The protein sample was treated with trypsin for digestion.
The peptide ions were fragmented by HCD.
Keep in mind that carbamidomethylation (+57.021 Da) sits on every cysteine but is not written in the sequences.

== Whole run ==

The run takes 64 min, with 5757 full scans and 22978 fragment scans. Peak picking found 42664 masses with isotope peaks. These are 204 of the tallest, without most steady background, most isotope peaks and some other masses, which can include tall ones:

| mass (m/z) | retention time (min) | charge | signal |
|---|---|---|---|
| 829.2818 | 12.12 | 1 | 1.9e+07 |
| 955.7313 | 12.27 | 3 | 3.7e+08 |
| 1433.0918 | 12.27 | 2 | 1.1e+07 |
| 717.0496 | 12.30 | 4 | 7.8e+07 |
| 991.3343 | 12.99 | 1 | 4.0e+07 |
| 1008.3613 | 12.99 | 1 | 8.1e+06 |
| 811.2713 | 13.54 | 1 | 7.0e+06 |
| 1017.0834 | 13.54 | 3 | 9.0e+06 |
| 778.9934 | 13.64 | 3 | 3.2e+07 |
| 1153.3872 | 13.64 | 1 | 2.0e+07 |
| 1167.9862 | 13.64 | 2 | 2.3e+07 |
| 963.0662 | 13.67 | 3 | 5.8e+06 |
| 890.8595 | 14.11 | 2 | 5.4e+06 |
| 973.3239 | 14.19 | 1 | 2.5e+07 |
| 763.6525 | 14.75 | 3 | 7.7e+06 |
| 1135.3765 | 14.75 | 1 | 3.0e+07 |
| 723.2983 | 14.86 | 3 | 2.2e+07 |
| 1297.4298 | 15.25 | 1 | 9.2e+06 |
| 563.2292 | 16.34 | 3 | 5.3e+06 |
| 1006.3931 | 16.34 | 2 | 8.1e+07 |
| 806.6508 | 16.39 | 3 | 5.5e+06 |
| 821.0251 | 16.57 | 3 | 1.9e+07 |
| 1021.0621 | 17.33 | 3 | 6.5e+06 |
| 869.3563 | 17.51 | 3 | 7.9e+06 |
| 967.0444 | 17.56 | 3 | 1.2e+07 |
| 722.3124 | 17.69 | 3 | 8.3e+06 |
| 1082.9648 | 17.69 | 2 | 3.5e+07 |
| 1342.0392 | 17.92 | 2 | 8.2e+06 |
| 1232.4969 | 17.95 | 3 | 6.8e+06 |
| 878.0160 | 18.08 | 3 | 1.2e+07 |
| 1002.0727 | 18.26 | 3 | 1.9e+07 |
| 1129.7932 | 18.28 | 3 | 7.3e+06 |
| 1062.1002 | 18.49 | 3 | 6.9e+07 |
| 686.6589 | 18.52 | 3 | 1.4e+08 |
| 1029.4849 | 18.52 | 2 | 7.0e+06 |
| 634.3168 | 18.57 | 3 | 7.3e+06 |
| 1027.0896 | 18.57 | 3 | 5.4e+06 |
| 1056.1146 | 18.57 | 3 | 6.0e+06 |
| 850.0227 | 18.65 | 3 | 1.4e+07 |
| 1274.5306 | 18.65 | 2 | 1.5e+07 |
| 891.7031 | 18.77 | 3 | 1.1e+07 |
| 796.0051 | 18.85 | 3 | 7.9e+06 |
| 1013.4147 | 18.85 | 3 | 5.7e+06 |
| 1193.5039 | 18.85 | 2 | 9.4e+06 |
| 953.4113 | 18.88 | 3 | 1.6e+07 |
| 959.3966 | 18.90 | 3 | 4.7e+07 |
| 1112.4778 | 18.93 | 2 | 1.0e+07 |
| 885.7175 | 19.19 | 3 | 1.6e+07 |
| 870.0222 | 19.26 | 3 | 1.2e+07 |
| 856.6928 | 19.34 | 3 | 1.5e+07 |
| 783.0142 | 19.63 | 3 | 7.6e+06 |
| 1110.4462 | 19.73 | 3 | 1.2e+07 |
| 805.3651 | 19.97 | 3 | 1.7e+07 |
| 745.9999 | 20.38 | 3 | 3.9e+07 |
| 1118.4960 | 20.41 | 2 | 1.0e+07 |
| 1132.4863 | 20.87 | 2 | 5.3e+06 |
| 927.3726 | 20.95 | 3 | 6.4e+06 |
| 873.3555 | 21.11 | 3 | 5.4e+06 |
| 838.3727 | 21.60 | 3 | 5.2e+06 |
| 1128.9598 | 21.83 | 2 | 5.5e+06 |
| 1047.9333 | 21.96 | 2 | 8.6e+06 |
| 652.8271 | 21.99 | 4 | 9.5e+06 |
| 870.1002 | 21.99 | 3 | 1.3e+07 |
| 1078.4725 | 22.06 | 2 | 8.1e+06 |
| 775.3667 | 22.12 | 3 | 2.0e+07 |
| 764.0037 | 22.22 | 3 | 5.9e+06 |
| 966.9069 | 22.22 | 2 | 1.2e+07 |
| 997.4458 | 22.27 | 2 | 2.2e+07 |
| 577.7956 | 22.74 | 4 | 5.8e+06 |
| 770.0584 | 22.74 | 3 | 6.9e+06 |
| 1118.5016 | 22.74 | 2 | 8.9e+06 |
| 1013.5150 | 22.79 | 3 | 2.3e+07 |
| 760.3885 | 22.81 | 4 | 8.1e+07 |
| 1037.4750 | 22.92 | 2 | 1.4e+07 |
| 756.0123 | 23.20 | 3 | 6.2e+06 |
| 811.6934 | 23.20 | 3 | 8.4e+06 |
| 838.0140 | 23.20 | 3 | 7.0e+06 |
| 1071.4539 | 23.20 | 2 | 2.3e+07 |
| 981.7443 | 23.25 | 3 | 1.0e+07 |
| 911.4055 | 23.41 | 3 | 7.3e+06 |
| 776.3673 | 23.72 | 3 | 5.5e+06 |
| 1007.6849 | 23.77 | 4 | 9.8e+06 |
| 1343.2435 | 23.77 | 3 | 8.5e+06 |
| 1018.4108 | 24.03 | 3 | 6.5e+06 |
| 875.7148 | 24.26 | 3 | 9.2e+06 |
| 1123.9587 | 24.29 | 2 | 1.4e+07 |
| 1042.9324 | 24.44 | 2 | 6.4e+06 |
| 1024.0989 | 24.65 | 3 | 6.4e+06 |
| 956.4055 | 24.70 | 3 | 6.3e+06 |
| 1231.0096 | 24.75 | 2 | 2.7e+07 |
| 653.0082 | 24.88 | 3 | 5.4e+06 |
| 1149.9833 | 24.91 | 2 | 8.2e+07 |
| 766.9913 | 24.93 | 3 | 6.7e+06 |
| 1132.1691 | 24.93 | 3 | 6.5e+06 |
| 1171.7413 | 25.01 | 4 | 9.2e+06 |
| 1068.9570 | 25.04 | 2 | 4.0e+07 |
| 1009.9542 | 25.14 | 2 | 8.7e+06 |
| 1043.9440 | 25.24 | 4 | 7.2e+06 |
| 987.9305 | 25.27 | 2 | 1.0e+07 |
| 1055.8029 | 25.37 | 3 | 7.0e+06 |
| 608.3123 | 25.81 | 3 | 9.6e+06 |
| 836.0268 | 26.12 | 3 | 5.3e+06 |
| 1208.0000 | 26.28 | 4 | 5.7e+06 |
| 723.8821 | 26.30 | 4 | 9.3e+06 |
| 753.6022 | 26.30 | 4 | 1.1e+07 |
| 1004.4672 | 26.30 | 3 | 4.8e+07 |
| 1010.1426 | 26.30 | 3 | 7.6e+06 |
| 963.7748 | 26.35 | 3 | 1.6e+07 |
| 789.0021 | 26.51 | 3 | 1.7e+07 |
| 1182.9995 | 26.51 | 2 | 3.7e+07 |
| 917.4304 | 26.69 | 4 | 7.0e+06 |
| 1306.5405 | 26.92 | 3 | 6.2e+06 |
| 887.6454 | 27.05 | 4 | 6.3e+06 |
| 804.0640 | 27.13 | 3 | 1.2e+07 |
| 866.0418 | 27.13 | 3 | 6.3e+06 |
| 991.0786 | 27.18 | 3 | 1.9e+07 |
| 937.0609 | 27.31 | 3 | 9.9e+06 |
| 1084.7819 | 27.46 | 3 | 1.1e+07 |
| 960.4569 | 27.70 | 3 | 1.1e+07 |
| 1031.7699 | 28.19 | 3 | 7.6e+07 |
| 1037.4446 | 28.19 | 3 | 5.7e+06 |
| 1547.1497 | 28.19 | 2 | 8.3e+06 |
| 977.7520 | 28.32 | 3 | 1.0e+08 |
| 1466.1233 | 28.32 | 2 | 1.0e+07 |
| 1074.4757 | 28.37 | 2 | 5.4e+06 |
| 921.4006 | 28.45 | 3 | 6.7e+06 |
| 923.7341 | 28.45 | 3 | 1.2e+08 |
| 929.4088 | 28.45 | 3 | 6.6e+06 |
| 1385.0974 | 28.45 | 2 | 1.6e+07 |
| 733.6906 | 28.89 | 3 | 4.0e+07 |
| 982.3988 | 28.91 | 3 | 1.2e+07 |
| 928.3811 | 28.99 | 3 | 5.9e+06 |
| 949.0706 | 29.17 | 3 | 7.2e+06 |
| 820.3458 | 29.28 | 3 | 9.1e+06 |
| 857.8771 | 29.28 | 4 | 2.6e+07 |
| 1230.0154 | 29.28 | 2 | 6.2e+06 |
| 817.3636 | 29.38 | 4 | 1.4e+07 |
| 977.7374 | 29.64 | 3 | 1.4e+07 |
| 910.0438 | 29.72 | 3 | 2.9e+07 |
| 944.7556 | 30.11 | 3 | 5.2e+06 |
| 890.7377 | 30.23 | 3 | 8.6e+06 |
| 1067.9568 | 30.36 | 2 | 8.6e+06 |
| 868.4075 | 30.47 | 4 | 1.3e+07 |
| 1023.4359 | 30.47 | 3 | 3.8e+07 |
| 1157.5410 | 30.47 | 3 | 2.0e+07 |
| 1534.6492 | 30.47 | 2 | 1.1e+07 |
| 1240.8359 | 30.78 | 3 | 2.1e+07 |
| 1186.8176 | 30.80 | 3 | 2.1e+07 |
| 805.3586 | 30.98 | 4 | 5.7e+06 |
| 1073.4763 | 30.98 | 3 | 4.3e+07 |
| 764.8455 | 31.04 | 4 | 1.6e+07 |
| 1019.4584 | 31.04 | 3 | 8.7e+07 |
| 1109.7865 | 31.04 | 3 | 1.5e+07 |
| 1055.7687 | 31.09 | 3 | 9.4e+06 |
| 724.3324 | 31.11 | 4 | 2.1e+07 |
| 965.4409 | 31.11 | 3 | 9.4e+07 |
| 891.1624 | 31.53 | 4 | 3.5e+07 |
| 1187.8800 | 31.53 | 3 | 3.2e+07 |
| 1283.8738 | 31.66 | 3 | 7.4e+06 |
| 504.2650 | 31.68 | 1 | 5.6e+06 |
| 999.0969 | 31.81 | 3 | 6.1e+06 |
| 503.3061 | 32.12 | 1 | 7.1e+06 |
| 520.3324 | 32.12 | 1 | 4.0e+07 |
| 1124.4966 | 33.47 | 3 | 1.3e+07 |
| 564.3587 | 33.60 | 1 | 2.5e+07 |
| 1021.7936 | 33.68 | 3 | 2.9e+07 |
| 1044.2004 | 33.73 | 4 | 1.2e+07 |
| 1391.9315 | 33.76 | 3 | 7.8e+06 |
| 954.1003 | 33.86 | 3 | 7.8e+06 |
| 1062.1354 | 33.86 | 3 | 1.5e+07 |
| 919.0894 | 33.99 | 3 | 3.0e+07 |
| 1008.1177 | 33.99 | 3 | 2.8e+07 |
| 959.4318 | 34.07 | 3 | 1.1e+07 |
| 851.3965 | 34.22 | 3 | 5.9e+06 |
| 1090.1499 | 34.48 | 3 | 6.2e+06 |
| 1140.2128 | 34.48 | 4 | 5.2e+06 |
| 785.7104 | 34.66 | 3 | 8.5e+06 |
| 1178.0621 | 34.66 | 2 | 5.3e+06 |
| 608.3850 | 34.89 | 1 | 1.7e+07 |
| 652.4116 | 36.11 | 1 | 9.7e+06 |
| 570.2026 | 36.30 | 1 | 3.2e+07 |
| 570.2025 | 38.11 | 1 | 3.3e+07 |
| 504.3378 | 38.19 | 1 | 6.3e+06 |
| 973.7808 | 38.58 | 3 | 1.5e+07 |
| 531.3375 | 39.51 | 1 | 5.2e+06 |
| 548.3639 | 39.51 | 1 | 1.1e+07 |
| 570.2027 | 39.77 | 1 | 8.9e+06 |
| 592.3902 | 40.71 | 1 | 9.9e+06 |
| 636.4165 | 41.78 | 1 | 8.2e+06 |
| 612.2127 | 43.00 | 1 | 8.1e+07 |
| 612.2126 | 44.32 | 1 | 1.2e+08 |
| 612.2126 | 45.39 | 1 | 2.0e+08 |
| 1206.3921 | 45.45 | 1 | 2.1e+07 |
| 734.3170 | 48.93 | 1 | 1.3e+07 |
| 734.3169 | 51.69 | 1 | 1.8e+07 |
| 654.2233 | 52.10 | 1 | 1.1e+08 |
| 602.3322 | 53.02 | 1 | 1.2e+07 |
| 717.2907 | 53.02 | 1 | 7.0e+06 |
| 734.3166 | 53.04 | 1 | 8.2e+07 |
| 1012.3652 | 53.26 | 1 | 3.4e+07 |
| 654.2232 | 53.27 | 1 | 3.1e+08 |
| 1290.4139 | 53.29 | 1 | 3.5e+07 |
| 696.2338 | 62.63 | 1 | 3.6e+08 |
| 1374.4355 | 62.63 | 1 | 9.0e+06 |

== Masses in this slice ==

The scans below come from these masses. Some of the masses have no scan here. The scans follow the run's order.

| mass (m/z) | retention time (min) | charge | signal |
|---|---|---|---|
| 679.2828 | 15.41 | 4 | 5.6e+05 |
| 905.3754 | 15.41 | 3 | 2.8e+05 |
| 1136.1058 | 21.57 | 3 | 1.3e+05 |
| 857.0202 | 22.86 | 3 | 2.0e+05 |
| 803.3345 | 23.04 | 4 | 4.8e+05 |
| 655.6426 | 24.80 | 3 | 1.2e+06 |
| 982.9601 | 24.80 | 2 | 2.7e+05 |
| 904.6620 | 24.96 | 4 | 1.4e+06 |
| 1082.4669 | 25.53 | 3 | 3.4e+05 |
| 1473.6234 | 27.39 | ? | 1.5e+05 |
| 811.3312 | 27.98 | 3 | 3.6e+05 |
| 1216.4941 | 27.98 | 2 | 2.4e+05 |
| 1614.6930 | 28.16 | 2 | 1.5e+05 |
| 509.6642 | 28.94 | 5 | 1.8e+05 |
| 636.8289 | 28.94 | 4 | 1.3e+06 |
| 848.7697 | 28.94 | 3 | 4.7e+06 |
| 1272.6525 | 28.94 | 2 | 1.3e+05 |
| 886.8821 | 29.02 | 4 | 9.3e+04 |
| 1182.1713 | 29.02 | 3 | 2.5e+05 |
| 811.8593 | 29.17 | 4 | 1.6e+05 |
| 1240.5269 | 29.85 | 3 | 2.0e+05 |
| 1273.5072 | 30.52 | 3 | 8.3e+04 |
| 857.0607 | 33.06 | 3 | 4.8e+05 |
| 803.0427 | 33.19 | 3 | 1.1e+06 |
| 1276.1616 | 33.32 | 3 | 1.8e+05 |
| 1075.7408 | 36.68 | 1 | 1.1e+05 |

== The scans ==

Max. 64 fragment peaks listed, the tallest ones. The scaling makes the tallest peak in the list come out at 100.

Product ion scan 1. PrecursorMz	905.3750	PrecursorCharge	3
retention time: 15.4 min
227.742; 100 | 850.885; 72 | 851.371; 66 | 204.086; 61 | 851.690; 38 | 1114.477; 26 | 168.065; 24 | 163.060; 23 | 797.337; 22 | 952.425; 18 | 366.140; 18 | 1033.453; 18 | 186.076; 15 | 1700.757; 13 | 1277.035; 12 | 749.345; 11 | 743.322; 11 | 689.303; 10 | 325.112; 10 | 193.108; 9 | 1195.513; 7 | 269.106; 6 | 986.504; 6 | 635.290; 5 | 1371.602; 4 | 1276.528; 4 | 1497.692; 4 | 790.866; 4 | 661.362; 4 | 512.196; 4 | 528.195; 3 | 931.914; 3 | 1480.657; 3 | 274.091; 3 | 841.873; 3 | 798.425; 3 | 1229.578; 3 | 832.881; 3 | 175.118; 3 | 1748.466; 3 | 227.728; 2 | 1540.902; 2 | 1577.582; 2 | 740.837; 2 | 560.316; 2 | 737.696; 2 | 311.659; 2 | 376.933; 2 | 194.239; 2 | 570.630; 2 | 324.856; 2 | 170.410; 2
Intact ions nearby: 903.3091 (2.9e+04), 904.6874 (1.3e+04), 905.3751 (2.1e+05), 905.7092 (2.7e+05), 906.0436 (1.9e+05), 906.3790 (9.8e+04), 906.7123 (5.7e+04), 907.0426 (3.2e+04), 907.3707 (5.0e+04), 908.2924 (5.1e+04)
Peak labels:
  168.065 ox HexNAc-2H2O
  175.118 y1
  186.076 ox HexNAc-H2O
  204.086 ox HexNAc
  269.106 b2
  366.140 ox HexHexNAc
  512.196 b4
  528.195 ox Hex2HexNAc
  560.316 y5
  635.290 Y2^3
  661.362 y6
  689.303 Y3^3
  743.322 Y4^3
  749.345 Y0^2
  797.337 Y5^3
  798.425 y7
  850.885 Y1^2
  952.425 Y2^2
  986.504 y9
  1033.453 Y3^2
  1114.477 Y4^2
  1195.513 Y5^2
  1229.578 y11
  1497.692 Y0
  1700.757 Y1
Peptide call: HMNETSHTQGSLR with an N-glycan of about 1216 Da, composition not settled (90%)

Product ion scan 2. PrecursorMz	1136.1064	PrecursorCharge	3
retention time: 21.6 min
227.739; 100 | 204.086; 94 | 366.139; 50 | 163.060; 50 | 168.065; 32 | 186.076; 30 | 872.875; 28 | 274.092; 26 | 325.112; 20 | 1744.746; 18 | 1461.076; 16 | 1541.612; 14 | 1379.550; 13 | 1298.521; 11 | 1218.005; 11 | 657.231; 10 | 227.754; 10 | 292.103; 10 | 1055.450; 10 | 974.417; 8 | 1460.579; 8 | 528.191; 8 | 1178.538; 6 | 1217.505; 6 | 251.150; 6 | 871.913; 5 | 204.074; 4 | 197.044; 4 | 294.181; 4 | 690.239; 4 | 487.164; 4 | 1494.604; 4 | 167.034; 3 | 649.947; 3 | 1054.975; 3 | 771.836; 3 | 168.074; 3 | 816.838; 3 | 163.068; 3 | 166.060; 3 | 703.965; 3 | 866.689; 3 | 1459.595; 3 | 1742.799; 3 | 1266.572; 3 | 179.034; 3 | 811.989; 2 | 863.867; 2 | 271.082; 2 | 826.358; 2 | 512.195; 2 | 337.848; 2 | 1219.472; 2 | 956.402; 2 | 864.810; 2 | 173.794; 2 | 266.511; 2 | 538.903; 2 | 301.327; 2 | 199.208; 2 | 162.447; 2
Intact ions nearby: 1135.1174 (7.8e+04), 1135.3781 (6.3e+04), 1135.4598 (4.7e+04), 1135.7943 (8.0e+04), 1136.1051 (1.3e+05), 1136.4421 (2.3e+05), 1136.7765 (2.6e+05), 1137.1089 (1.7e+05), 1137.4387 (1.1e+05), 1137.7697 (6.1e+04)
Peak labels:
  168.065 ox HexNAc-2H2O
  186.076 ox HexNAc-H2O
  204.086 ox HexNAc
  251.150 b2
  294.181 y2
  366.139 ox HexHexNAc
  528.191 ox Hex2HexNAc
  649.947 Y2^3
  703.965 Y3^3
  811.989 Y5^3
  872.875 Y1^2
  956.402 b8
  974.417 Y2^2
  1055.450 Y3^2
  1217.505 Y5^2
  1218.005 Y5^2 13C
  1744.746 Y1
Peptide call: LHNDNTTCYEFK with an N-glycan of about 1865 Da, composition not settled (90%)

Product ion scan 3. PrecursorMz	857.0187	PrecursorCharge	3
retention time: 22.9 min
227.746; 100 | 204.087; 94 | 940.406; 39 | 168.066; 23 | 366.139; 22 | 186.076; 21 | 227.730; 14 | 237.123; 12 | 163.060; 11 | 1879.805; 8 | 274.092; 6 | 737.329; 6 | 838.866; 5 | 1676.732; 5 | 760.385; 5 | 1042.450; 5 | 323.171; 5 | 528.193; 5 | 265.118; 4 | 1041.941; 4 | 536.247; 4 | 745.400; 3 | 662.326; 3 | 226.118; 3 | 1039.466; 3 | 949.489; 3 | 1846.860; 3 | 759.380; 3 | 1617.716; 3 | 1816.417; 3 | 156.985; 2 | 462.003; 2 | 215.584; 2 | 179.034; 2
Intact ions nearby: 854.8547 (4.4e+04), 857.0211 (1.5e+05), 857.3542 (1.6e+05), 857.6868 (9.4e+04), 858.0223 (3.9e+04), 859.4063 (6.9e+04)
Peak labels:
  168.066 ox HexNAc-2H2O
  186.076 ox HexNAc-H2O
  204.087 ox HexNAc
  237.123 a2
  265.118 b2
  366.139 ox HexHexNAc
  528.193 ox Hex2HexNAc
  536.247 y4
  737.329 y6
  838.866 Y0^2
  940.406 b8
  949.489 y8
  1041.941 Y2^2
  1042.450 Y2^2 13C
  1676.732 Y0
  1879.805 Y1
Peptide call: TYCSSELVSN(HexNAc2Hex3)CTQK (90%)

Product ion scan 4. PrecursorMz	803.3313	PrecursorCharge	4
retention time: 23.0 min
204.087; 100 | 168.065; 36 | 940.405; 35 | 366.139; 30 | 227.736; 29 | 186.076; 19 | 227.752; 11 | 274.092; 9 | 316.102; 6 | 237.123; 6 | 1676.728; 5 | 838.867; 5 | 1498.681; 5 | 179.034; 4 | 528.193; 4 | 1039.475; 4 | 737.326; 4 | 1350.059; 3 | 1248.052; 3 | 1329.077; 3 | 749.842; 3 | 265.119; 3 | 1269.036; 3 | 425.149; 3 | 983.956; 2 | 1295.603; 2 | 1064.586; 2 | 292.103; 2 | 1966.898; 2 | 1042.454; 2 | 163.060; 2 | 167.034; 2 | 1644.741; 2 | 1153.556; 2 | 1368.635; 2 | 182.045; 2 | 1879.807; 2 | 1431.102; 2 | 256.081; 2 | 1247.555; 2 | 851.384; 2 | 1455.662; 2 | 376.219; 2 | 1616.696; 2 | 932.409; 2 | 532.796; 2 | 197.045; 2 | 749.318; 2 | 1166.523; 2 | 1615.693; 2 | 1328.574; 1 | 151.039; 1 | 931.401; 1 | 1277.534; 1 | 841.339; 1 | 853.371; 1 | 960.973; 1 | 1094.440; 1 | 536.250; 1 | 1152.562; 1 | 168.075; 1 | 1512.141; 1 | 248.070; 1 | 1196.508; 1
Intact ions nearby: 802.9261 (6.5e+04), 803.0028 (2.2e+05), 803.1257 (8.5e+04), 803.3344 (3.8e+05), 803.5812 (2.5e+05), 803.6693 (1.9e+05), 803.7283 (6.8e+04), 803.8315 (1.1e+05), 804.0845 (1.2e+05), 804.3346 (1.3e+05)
Peak labels:
  168.065 ox HexNAc-2H2O
  186.076 ox HexNAc-H2O
  204.087 ox HexNAc
  237.123 a2
  248.070 internal-CS
  265.119 b2
  366.139 ox HexHexNAc
  376.219 y3
  425.149 b3
  528.193 ox Hex2HexNAc
  536.250 y4
  737.326 y6
  838.867 Y0^2
  841.339 b7
  940.405 b8
  1676.728 Y0
  1879.807 Y1
Peptide call: TYCSSELVSNCTQK carrying about 1534 Da of N-glycan of unsettled composition (90%)

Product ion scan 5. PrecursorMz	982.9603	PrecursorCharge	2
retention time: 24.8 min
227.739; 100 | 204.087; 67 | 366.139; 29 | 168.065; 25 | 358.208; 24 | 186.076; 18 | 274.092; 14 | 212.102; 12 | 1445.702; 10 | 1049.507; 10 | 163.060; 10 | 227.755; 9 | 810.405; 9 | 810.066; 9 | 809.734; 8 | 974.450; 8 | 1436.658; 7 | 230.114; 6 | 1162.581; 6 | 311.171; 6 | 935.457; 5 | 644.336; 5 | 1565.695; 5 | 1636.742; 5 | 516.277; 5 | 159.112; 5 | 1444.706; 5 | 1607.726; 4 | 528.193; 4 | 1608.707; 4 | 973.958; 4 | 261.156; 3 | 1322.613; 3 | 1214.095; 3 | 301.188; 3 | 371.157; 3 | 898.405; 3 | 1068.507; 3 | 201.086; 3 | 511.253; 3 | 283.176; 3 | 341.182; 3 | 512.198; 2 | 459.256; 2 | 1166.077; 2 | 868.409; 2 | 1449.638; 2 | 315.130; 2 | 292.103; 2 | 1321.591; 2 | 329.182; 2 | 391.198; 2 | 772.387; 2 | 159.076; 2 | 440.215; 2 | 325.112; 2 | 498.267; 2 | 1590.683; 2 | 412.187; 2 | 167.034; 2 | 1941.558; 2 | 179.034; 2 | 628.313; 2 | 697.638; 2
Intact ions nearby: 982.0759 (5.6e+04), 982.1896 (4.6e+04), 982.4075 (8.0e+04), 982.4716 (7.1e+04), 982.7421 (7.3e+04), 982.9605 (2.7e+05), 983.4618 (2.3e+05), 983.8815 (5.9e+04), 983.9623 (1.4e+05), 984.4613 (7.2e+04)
Peak labels:
  212.102 b3-H2O
  230.114 b3
  261.156 y2
  301.188 a4
  311.171 b4-H2O
  315.130 internal-AEN
  329.182 b4
  341.182 y3-NH3
  358.208 y3
  391.198 internal-INY
  459.256 y4
  498.267 y5-H2O
  511.253 b6-H2O
  516.277 y5
  644.336 y6
  772.387 y7
  868.409 y15^2
  898.405 b9-H2O
  935.457 y8
  973.958 p-H2O^2
  974.450 p-NH3^2
  1049.507 y9
  1162.581 y10
  1321.591 b12
  1322.613 y11
  1436.658 y12
  1449.638 b13
  1565.695 y13
  1590.683 b15-NH3
  1607.726 b15
  1636.742 y14
Peptide call: AASVAENCINYQQGTPNK (99%)

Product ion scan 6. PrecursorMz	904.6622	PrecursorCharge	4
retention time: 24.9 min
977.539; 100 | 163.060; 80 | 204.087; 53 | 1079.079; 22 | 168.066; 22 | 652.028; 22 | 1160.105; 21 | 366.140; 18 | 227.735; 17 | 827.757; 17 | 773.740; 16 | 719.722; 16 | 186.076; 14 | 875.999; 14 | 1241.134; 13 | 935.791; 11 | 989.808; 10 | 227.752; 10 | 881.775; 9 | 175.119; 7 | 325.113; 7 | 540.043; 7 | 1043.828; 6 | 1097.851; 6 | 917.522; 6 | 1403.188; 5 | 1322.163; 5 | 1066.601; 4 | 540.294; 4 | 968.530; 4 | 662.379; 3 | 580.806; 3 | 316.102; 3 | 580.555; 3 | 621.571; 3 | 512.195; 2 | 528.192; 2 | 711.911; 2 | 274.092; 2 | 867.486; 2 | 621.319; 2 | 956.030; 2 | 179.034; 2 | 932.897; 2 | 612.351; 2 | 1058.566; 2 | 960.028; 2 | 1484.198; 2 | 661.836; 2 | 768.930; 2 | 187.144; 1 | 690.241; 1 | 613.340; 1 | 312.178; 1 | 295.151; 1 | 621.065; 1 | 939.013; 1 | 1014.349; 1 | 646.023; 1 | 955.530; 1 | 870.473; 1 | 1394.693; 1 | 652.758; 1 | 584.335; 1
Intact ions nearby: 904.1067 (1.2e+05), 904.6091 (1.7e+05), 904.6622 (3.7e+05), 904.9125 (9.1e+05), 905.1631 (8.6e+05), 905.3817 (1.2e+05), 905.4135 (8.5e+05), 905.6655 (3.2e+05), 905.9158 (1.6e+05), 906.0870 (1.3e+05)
Peak labels:
  168.066 ox HexNAc-2H2O
  175.119 y1
  186.076 ox HexNAc-H2O
  187.144 a2
  204.087 ox HexNAc
  295.151 y2-NH3
  312.178 y2
  366.140 ox HexHexNAc
  528.192 ox Hex2HexNAc
  540.043 Y2^4
  540.294 Y2^4 13C
  580.555 Y3^4
  580.806 Y3^4 13C
  584.335 Y0^3
  613.340 y5
  621.065 Y4^4
  621.319 Y4^4 13C
  621.571 Y4^4 13C2
  652.028 Y1^3
  662.379 y12^2
  711.911 y13^2
  719.722 Y2^3
  768.930 y14^2
  773.740 Y3^3
  827.757 Y4^3
  875.999 Y0^2
  881.775 Y5^3
  977.539 Y1^2
  1066.601 y10
  1079.079 Y2^2
  1160.105 Y3^2
  1241.134 Y4^2
  1322.163 Y5^2
Peptide call: LTNVTRPTGVVTSLHR carrying about 1865 Da of N-glycan of unsettled composition (90%)

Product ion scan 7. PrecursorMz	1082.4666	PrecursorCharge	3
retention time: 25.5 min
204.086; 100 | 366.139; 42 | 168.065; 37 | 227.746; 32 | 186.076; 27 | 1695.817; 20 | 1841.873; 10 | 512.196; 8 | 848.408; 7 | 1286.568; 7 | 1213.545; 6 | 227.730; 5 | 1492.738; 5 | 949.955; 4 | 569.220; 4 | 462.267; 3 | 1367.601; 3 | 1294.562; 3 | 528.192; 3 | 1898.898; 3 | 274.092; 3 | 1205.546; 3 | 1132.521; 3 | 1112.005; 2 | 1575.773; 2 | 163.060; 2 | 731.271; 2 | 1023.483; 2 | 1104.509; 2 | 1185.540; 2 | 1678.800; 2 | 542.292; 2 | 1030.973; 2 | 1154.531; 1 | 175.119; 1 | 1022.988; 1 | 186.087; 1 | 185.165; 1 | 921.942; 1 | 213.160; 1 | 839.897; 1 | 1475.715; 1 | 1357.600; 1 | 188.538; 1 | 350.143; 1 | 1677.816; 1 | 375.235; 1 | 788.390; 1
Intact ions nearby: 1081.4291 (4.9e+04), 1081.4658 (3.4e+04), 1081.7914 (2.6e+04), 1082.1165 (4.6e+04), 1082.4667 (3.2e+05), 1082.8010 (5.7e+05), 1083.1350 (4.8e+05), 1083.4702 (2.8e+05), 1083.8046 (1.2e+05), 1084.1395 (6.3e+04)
Peak labels:
  168.065 ox HexNAc-2H2O
  175.119 y1
  185.165 a2
  186.076 ox HexNAc-H2O
  204.086 ox HexNAc
  213.160 b2
  366.139 ox HexHexNAc
  375.235 y3
  462.267 y4
  512.196 ox HexHexNAcFuc
  528.192 ox Hex2HexNAc
  542.292 b5
  848.408 Y1^2
  949.955 Y2^2
  1022.988 Y2+Fuc^2
  1023.483 Y2+Fuc^2 13C
  1030.973 Y3^2
  1112.005 Y4^2
  1205.546 b11
  1492.738 Y0
  1695.817 Y1
  1841.873 Y1+Fuc
  1898.898 Y2
Peptide call: VLTNNPYNDSSLR plus an N-glycan near 1753 Da; its composition is open (90%)

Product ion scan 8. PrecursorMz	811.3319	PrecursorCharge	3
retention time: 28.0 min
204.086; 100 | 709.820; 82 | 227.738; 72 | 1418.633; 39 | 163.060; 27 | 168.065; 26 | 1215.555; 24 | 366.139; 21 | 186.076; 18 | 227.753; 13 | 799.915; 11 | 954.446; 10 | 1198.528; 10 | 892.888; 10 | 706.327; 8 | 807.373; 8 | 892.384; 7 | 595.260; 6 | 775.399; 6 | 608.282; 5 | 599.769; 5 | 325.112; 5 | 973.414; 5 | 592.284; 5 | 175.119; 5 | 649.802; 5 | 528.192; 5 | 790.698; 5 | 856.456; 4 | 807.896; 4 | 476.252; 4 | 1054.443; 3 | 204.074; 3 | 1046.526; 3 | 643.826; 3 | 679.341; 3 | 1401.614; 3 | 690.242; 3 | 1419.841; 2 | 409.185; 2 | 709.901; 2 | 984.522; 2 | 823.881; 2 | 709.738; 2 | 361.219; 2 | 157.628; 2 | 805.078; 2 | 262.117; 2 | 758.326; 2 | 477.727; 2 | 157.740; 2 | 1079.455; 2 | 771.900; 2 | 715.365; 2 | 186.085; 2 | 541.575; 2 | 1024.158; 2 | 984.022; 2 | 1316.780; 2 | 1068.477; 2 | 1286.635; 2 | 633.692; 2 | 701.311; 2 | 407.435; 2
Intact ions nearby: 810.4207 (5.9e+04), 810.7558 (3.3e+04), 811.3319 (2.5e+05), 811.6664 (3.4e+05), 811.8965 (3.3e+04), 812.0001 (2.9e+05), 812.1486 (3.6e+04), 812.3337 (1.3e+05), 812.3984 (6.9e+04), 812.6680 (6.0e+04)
Peak labels:
  168.065 ox HexNAc-2H2O
  175.119 y1
  186.076 ox HexNAc-H2O
  204.086 ox HexNAc
  262.117 b2
  361.219 y3
  366.139 ox HexHexNAc
  409.185 b3
  477.727 y8^2
  528.192 ox Hex2HexNAc
  592.284 y5
  595.260 Y3^3
  608.282 Y0^2
  706.327 y6
  709.820 Y1^2
  807.373 y7
  892.384 Y3^2
  892.888 Y3^2 13C
  954.446 y8
  973.414 Y4^2
  1054.443 Y5^2
  1068.477 y9
  1215.555 Y0
  1418.633 Y1
Peptide call: FN(HexNAc2Hex5)FTNCASVR (90%)

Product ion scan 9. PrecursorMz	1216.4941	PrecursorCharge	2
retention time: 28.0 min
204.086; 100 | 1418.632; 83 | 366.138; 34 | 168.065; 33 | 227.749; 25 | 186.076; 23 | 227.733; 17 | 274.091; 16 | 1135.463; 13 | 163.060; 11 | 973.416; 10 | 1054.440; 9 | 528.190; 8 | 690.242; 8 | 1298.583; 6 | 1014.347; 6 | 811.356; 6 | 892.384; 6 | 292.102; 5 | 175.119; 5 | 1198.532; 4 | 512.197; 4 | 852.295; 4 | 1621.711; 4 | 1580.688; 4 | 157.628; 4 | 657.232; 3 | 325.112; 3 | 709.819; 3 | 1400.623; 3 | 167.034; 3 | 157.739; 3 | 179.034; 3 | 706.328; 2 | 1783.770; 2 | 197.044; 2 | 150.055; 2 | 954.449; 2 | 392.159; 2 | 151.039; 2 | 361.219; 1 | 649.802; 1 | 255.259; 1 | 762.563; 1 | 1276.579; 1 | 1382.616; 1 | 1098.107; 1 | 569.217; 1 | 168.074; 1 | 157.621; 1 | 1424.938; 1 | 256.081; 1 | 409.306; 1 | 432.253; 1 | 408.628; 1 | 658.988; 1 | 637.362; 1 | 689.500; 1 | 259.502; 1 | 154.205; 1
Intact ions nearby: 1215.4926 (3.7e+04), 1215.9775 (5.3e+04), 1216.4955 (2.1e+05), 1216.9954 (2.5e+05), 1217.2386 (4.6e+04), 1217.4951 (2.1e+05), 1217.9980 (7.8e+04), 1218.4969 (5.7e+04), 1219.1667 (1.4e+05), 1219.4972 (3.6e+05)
Peak labels:
  168.065 ox HexNAc-2H2O
  175.119 y1
  186.076 ox HexNAc-H2O
  204.086 ox HexNAc
  361.219 y3
  366.138 ox HexHexNAc
  392.159 b3-NH3
  432.253 y4
  528.190 ox Hex2HexNAc
  706.328 y6
  709.819 Y1^2
  811.356 Y2^2
  892.384 Y3^2
  954.449 y8
  973.416 Y4^2
  1054.440 Y5^2
  1418.632 Y1
  1621.711 Y2
  1783.770 Y3
Peptide call: FNFTNCASVR with an N-glycan of about 1216 Da, composition not settled (90%)

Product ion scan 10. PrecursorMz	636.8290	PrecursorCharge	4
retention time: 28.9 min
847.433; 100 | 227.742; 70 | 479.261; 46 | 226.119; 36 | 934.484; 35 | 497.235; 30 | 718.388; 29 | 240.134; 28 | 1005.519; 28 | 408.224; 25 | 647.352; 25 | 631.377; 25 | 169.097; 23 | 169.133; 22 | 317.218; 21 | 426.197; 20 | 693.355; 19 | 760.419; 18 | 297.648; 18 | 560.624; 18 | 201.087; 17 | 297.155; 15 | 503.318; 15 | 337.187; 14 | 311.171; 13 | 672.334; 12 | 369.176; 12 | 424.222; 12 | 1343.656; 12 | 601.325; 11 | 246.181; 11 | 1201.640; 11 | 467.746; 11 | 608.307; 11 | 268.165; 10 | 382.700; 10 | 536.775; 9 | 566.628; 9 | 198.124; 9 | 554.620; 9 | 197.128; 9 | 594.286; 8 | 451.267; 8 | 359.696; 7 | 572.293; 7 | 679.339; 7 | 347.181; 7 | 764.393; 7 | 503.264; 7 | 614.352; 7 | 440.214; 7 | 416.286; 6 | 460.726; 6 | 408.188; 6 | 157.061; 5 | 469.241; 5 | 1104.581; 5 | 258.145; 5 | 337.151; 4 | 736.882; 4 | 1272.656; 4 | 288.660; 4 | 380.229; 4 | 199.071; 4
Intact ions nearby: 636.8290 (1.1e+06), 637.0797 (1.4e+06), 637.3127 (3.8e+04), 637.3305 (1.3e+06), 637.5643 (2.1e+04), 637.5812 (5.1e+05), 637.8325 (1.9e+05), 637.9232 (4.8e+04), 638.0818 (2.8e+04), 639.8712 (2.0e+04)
Peak labels:
  169.097 b2
  169.133 internal-PV-CO
  197.128 internal-PV
  198.124 internal-PQ-CO
  201.087 internal-AE
  226.119 internal-PQ
  240.134 b3
  246.181 y2
  258.145 internal-VAS
  268.165 internal-APV
  297.155 internal-PQA
  311.171 internal-APAA
  317.218 y3
  337.187 b4
  369.176 internal-PAAE
  380.229 a5
  408.224 b5
  416.286 y4
  426.197 internal-AEPQ
  451.267 a6
  467.746 y9^2
  479.261 b6
  497.235 internal-PQAEA
  503.264 y10^2
  503.318 y5
  594.286 internal-PAAEPQ
  601.325 y12^2
  614.352 y6-NH3
  631.377 y6
  647.352 b8
  718.388 b9
  736.882 y15^2
  760.419 y7
  847.433 b10
  934.484 y9
  1005.519 y10
  1104.581 y11
  1201.640 y12
  1272.656 p^2
  1343.656 b15
Peptide call: APAPAAPAAEPQAEAPVASSEQSVAVK (98%)

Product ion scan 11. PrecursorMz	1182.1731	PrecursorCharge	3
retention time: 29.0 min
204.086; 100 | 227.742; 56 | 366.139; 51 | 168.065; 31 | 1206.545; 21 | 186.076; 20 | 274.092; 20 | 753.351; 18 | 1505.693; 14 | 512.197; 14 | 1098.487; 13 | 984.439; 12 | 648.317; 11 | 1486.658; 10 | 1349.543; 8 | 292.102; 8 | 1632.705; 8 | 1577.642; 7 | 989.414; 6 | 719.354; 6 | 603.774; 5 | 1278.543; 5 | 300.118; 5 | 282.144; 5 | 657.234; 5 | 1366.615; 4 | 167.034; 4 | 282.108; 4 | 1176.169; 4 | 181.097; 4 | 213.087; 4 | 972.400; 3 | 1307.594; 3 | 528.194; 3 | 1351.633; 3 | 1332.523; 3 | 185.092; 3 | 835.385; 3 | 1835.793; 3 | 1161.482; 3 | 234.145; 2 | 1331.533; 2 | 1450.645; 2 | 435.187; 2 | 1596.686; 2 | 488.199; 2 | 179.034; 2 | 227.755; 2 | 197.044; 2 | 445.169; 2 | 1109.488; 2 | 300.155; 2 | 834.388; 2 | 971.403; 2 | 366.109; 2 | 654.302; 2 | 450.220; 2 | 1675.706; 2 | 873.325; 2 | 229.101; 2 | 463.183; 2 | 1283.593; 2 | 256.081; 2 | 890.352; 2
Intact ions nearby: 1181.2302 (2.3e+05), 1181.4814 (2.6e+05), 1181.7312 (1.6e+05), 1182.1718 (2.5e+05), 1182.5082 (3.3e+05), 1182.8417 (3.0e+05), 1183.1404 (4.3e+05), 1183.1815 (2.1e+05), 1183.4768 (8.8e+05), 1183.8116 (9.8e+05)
Peak labels:
  234.145 y2
  282.108 internal-PDS-H2O
  282.144 internal-PTT-H2O
  300.118 internal-PDS
  300.155 internal-PTT
  450.220 y4
  463.183 internal-PDSY
  488.199 internal-PSSTD
  603.774 y12^2
  648.317 y6
  654.302 y13^2
  719.354 y7
  753.351 y15^2
  834.388 y8
  873.325 b8-NH3
  890.352 b8
  971.403 b9-H2O
  972.400 b9-NH3
  984.439 y19^2
  989.414 b9
  1098.487 y21^2
  1109.488 y11
  1176.169 p-H2O^3
  1206.545 y12
  1278.543 y25^2
  1307.594 y13
  1331.533 b13-H2O
  1332.523 b13-NH3
  1349.543 b13
  1505.693 y15
  1577.642 b15
Peptide call: TNDSTEQNVSDGTPMPDSYPTTPSSTDAPTSESK (90%)

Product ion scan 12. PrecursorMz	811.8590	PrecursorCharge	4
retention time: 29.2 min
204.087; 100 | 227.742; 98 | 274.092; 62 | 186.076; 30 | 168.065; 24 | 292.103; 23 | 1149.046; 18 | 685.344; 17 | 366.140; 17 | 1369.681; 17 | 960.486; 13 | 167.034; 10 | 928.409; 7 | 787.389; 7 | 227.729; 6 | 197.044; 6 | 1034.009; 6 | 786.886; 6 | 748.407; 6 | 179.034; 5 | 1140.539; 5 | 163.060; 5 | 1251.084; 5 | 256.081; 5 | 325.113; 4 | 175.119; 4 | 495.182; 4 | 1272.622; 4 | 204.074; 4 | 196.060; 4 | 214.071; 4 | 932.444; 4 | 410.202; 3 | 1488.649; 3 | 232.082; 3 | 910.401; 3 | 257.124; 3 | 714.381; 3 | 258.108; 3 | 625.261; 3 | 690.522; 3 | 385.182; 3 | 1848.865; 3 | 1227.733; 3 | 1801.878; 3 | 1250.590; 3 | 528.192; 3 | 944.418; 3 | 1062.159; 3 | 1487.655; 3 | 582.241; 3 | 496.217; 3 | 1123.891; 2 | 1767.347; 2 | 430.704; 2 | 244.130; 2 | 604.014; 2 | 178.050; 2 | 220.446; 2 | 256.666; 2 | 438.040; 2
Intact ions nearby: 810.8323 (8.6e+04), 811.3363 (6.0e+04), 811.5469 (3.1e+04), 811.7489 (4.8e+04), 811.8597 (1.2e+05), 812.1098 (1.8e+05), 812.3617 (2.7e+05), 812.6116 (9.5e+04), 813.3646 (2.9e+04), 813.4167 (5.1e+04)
Peak labels: none made
Peptide call: unknown

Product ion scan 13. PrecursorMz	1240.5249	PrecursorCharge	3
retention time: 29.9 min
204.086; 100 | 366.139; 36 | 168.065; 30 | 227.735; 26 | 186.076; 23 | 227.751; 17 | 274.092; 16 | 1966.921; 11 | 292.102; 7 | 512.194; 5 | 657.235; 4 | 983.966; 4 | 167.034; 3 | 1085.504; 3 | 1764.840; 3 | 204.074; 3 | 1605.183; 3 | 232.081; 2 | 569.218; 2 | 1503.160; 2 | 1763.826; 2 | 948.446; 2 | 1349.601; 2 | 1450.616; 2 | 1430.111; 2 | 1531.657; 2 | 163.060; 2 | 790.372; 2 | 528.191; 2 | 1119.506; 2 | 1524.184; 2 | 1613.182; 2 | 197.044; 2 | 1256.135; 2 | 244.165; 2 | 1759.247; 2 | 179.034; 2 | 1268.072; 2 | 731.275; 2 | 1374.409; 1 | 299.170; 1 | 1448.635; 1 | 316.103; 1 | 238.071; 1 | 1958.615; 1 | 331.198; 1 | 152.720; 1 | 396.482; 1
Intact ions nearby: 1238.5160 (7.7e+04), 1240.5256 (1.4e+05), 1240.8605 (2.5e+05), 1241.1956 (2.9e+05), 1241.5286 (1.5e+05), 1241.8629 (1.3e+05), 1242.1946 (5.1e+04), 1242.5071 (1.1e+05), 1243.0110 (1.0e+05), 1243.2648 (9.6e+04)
Peak labels:
  168.065 ox HexNAc-2H2O
  186.076 ox HexNAc-H2O
  204.086 ox HexNAc
  244.165 y2
  299.170 b3
  331.198 y3
  366.139 ox HexHexNAc
  512.194 ox HexHexNAcFuc
  528.191 ox Hex2HexNAc
  790.372 y7
  948.446 y9
  983.966 Y1^2
  1085.504 Y2^2
  1119.506 y11
  1448.635 y14-NH3
  1763.826 Y0
  1764.840 Y0 13C
  1966.921 Y1
Peptide call: NAIQAFGNGTDVNMSPK plus an N-glycan near 1956 Da; its composition is open (90%)

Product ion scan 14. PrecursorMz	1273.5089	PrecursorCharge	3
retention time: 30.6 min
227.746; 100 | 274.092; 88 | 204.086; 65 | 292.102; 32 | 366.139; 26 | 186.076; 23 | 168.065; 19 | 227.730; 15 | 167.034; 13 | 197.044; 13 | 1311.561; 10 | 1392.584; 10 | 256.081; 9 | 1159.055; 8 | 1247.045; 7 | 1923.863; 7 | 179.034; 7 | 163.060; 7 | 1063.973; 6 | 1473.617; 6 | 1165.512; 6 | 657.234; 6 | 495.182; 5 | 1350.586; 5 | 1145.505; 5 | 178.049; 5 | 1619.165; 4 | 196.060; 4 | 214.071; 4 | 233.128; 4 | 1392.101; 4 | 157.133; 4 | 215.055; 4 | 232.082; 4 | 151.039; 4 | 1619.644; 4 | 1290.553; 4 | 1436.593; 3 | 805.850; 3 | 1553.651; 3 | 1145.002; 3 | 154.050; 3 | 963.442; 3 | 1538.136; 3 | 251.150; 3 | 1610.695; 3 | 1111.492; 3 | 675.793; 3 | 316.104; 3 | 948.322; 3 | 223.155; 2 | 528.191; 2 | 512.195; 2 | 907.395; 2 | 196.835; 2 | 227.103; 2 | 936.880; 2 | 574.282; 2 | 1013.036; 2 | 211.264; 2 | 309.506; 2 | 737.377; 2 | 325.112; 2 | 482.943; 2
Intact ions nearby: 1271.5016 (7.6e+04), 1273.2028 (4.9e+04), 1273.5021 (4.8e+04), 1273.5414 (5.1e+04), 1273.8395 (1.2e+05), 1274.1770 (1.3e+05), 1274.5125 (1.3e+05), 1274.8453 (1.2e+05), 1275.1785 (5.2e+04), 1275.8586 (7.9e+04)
Peak labels: none made
Peptide call: not identified

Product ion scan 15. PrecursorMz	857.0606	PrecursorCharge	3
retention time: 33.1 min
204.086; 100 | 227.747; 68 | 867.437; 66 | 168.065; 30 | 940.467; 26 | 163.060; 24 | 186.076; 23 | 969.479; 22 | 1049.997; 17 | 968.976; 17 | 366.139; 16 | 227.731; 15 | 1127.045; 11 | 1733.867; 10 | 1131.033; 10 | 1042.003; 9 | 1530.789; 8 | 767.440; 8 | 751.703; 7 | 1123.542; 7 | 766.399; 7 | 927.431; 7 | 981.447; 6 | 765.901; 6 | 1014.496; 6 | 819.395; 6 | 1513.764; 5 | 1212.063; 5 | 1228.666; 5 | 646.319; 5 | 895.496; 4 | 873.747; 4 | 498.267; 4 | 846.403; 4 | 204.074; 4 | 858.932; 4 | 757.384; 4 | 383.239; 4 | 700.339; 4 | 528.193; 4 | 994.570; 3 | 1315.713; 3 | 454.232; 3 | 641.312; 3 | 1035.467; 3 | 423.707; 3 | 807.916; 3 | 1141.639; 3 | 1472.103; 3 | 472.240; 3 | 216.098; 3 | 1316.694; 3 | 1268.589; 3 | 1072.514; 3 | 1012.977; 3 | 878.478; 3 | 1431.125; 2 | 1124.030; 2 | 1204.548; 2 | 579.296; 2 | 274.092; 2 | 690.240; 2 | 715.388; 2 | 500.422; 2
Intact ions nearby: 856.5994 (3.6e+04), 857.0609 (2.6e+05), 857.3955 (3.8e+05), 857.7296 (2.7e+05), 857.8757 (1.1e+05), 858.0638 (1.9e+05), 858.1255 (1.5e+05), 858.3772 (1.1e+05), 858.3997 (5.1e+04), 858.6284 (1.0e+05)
Peak labels:
  168.065 ox HexNAc-2H2O
  186.076 ox HexNAc-H2O
  204.086 ox HexNAc
  216.098 b2
  366.139 ox HexHexNAc
  383.239 y3
  498.267 y4
  528.193 ox Hex2HexNAc
  646.319 Y2^3
  700.339 Y3^3
  765.901 Y0^2
  766.399 Y0^2 13C
  767.440 y7
  867.437 Y1^2
  878.478 y8-NH3
  895.496 y8
  940.467 Y1+Fuc^2
  968.976 Y2^2
  969.479 Y2^2 13C
  994.570 y9
  1042.003 Y2+Fuc^2
  1049.997 Y3^2
  1131.033 Y4^2
  1141.639 y10
  1212.063 Y5^2
  1228.666 y11
  1268.589 b12-NH3
  1315.713 y12
  1530.789 Y0
  1733.867 Y1
Peptide call: TN(HexNAc2Hex3Fuc1)SSFVQGLVDHVK (90%)

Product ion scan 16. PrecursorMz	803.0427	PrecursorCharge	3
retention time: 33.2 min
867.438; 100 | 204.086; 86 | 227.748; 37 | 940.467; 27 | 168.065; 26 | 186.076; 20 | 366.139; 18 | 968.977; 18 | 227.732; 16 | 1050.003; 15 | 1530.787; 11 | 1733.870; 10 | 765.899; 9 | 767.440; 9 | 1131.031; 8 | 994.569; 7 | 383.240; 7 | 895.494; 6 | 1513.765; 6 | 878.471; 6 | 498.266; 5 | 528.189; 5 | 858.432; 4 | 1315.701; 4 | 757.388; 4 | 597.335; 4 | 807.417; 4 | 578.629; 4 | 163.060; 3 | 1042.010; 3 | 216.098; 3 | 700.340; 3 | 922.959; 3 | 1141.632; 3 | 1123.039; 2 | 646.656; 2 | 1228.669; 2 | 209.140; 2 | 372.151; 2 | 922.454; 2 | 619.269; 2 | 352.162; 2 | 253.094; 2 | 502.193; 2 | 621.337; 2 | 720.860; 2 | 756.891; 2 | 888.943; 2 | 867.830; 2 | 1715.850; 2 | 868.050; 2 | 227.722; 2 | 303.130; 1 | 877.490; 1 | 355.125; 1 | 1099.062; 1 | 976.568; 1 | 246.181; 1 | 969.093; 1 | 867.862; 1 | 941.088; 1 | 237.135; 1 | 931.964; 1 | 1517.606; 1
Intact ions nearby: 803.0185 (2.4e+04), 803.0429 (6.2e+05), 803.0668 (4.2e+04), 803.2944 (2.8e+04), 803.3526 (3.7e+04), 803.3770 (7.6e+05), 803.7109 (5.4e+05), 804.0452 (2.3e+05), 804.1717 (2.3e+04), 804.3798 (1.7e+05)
Peak labels:
  168.065 ox HexNAc-2H2O
  186.076 ox HexNAc-H2O
  204.086 ox HexNAc
  209.140 internal-HV-CO
  216.098 b2
  237.135 internal-HV
  246.181 y2
  253.094 internal-DH
  303.130 b3
  352.162 internal-VDH
  366.139 ox HexHexNAc
  372.151 b4-H2O
  383.240 y3
  498.266 y4
  528.189 ox Hex2HexNAc
  578.629 Y1^3
  597.335 y5
  619.269 b6-NH3
  700.340 Y3^3
  765.899 Y0^2
  767.440 y7
  867.438 Y1^2
  877.490 y8-H2O
  878.471 y8-NH3
  895.494 y8
  940.467 Y1+Fuc^2
  968.977 Y2^2
  994.569 y9
  1042.010 Y2+Fuc^2
  1050.003 Y3^2
  1131.031 Y4^2
  1141.632 y10
  1228.669 y11
  1315.701 y12
  1530.787 Y0
  1733.870 Y1
Peptide call: TN(HexNAc2Hex2Fuc1)SSFVQGLVDHVK (90%)

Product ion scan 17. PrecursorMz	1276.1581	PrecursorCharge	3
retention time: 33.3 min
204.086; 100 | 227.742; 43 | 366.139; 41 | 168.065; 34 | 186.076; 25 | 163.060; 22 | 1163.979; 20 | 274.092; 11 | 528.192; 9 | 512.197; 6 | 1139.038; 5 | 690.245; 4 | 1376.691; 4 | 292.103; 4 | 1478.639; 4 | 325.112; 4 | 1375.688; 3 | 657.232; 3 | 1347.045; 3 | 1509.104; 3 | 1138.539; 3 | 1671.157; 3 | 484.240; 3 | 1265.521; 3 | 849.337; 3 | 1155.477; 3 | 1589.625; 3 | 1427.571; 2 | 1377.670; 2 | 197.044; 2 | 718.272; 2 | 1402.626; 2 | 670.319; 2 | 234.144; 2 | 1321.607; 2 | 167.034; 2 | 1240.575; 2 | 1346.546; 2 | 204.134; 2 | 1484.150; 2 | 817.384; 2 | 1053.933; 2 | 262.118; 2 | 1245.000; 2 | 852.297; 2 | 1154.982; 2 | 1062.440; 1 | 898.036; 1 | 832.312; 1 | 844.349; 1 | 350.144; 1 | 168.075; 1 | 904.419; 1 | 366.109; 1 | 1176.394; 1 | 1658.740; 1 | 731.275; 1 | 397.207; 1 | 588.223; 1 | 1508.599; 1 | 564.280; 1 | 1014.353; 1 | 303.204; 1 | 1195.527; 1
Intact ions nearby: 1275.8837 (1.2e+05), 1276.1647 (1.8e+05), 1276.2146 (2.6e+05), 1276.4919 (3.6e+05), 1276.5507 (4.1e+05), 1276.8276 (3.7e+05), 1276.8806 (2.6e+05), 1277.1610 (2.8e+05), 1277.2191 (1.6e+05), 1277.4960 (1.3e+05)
Peak labels:
  168.065 ox HexNAc-2H2O
  186.076 ox HexNAc-H2O
  204.086 ox HexNAc
  234.144 y2
  262.118 internal-NF
  366.139 ox HexHexNAc
  397.207 y3
  484.240 y4
  528.192 ox Hex2HexNAc
  588.223 b5
  670.319 y5
  718.272 b6-NH3
  817.384 y6
  832.312 b7-NH3
  849.337 b7
  898.036 Y3^3
  904.419 y7
  1062.440 Y0^2
  1163.979 Y1^2
  1265.521 Y2^2
  1346.546 Y3^2
  1347.045 Y3^2 13C
  1427.571 Y4^2
  1508.599 Y5^2
  1509.104 Y5^2 13C
Peptide call: QSEENFNPNCSFWSYSK, glycosylated (about 1703 Da of glycan, composition uncertain) (90%)

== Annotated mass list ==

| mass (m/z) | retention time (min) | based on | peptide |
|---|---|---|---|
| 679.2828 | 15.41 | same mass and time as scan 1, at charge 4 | HMNETSHTQGSLR with an N-glycan of about 1216 Da, composition not settled |
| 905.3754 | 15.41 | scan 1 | HMNETSHTQGSLR carrying about 1216 Da of N-glycan of unsettled composition |
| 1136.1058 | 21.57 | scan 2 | LHNDNTTCYEFK carrying about 1865 Da of N-glycan of unsettled composition |
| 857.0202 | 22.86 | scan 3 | TYCSSELVSN(HexNAc2Hex3)CTQK |
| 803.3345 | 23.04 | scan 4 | TYCSSELVSNCTQK, glycosylated (about 1534 Da of glycan, composition uncertain) |
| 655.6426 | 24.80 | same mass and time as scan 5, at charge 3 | AASVAENCINYQQGTPNK |
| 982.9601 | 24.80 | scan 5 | AASVAENCINYQQGTPNK |
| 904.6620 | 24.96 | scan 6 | LTNVTRPTGVVTSLHR, glycosylated (about 1865 Da of glycan, composition uncertain) |
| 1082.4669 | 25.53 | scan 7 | VLTNNPYNDSSLR with an N-glycan of about 1753 Da, composition not settled |
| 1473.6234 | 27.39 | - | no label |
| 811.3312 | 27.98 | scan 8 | FN(HexNAc2Hex5)FTNCASVR |
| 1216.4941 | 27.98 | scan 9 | FNFTNCASVR, glycosylated (about 1216 Da of glycan, composition uncertain) |
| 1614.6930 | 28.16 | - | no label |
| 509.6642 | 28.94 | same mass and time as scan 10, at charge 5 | APAPAAPAAEPQAEAPVASSEQSVAVK |
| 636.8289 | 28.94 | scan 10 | APAPAAPAAEPQAEAPVASSEQSVAVK |
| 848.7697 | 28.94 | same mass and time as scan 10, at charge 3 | APAPAAPAAEPQAEAPVASSEQSVAVK |
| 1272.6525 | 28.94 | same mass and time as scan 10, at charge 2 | APAPAAPAAEPQAEAPVASSEQSVAVK |
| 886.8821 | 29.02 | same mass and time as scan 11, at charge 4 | TNDSTEQNVSDGTPMPDSYPTTPSSTDAPTSESK |
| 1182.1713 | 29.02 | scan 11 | TNDSTEQNVSDGTPMPDSYPTTPSSTDAPTSESK |
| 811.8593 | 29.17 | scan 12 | no label |
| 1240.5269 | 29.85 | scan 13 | NAIQAFGNGTDVNMSPK with an N-glycan of about 1956 Da, composition not settled |
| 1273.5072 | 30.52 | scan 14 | no label |
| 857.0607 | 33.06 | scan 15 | TN(HexNAc2Hex3Fuc1)SSFVQGLVDHVK |
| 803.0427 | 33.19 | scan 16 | TN(HexNAc2Hex2Fuc1)SSFVQGLVDHVK |
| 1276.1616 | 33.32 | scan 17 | QSEENFNPNCSFWSYSK with an N-glycan of about 1703 Da, composition not settled |
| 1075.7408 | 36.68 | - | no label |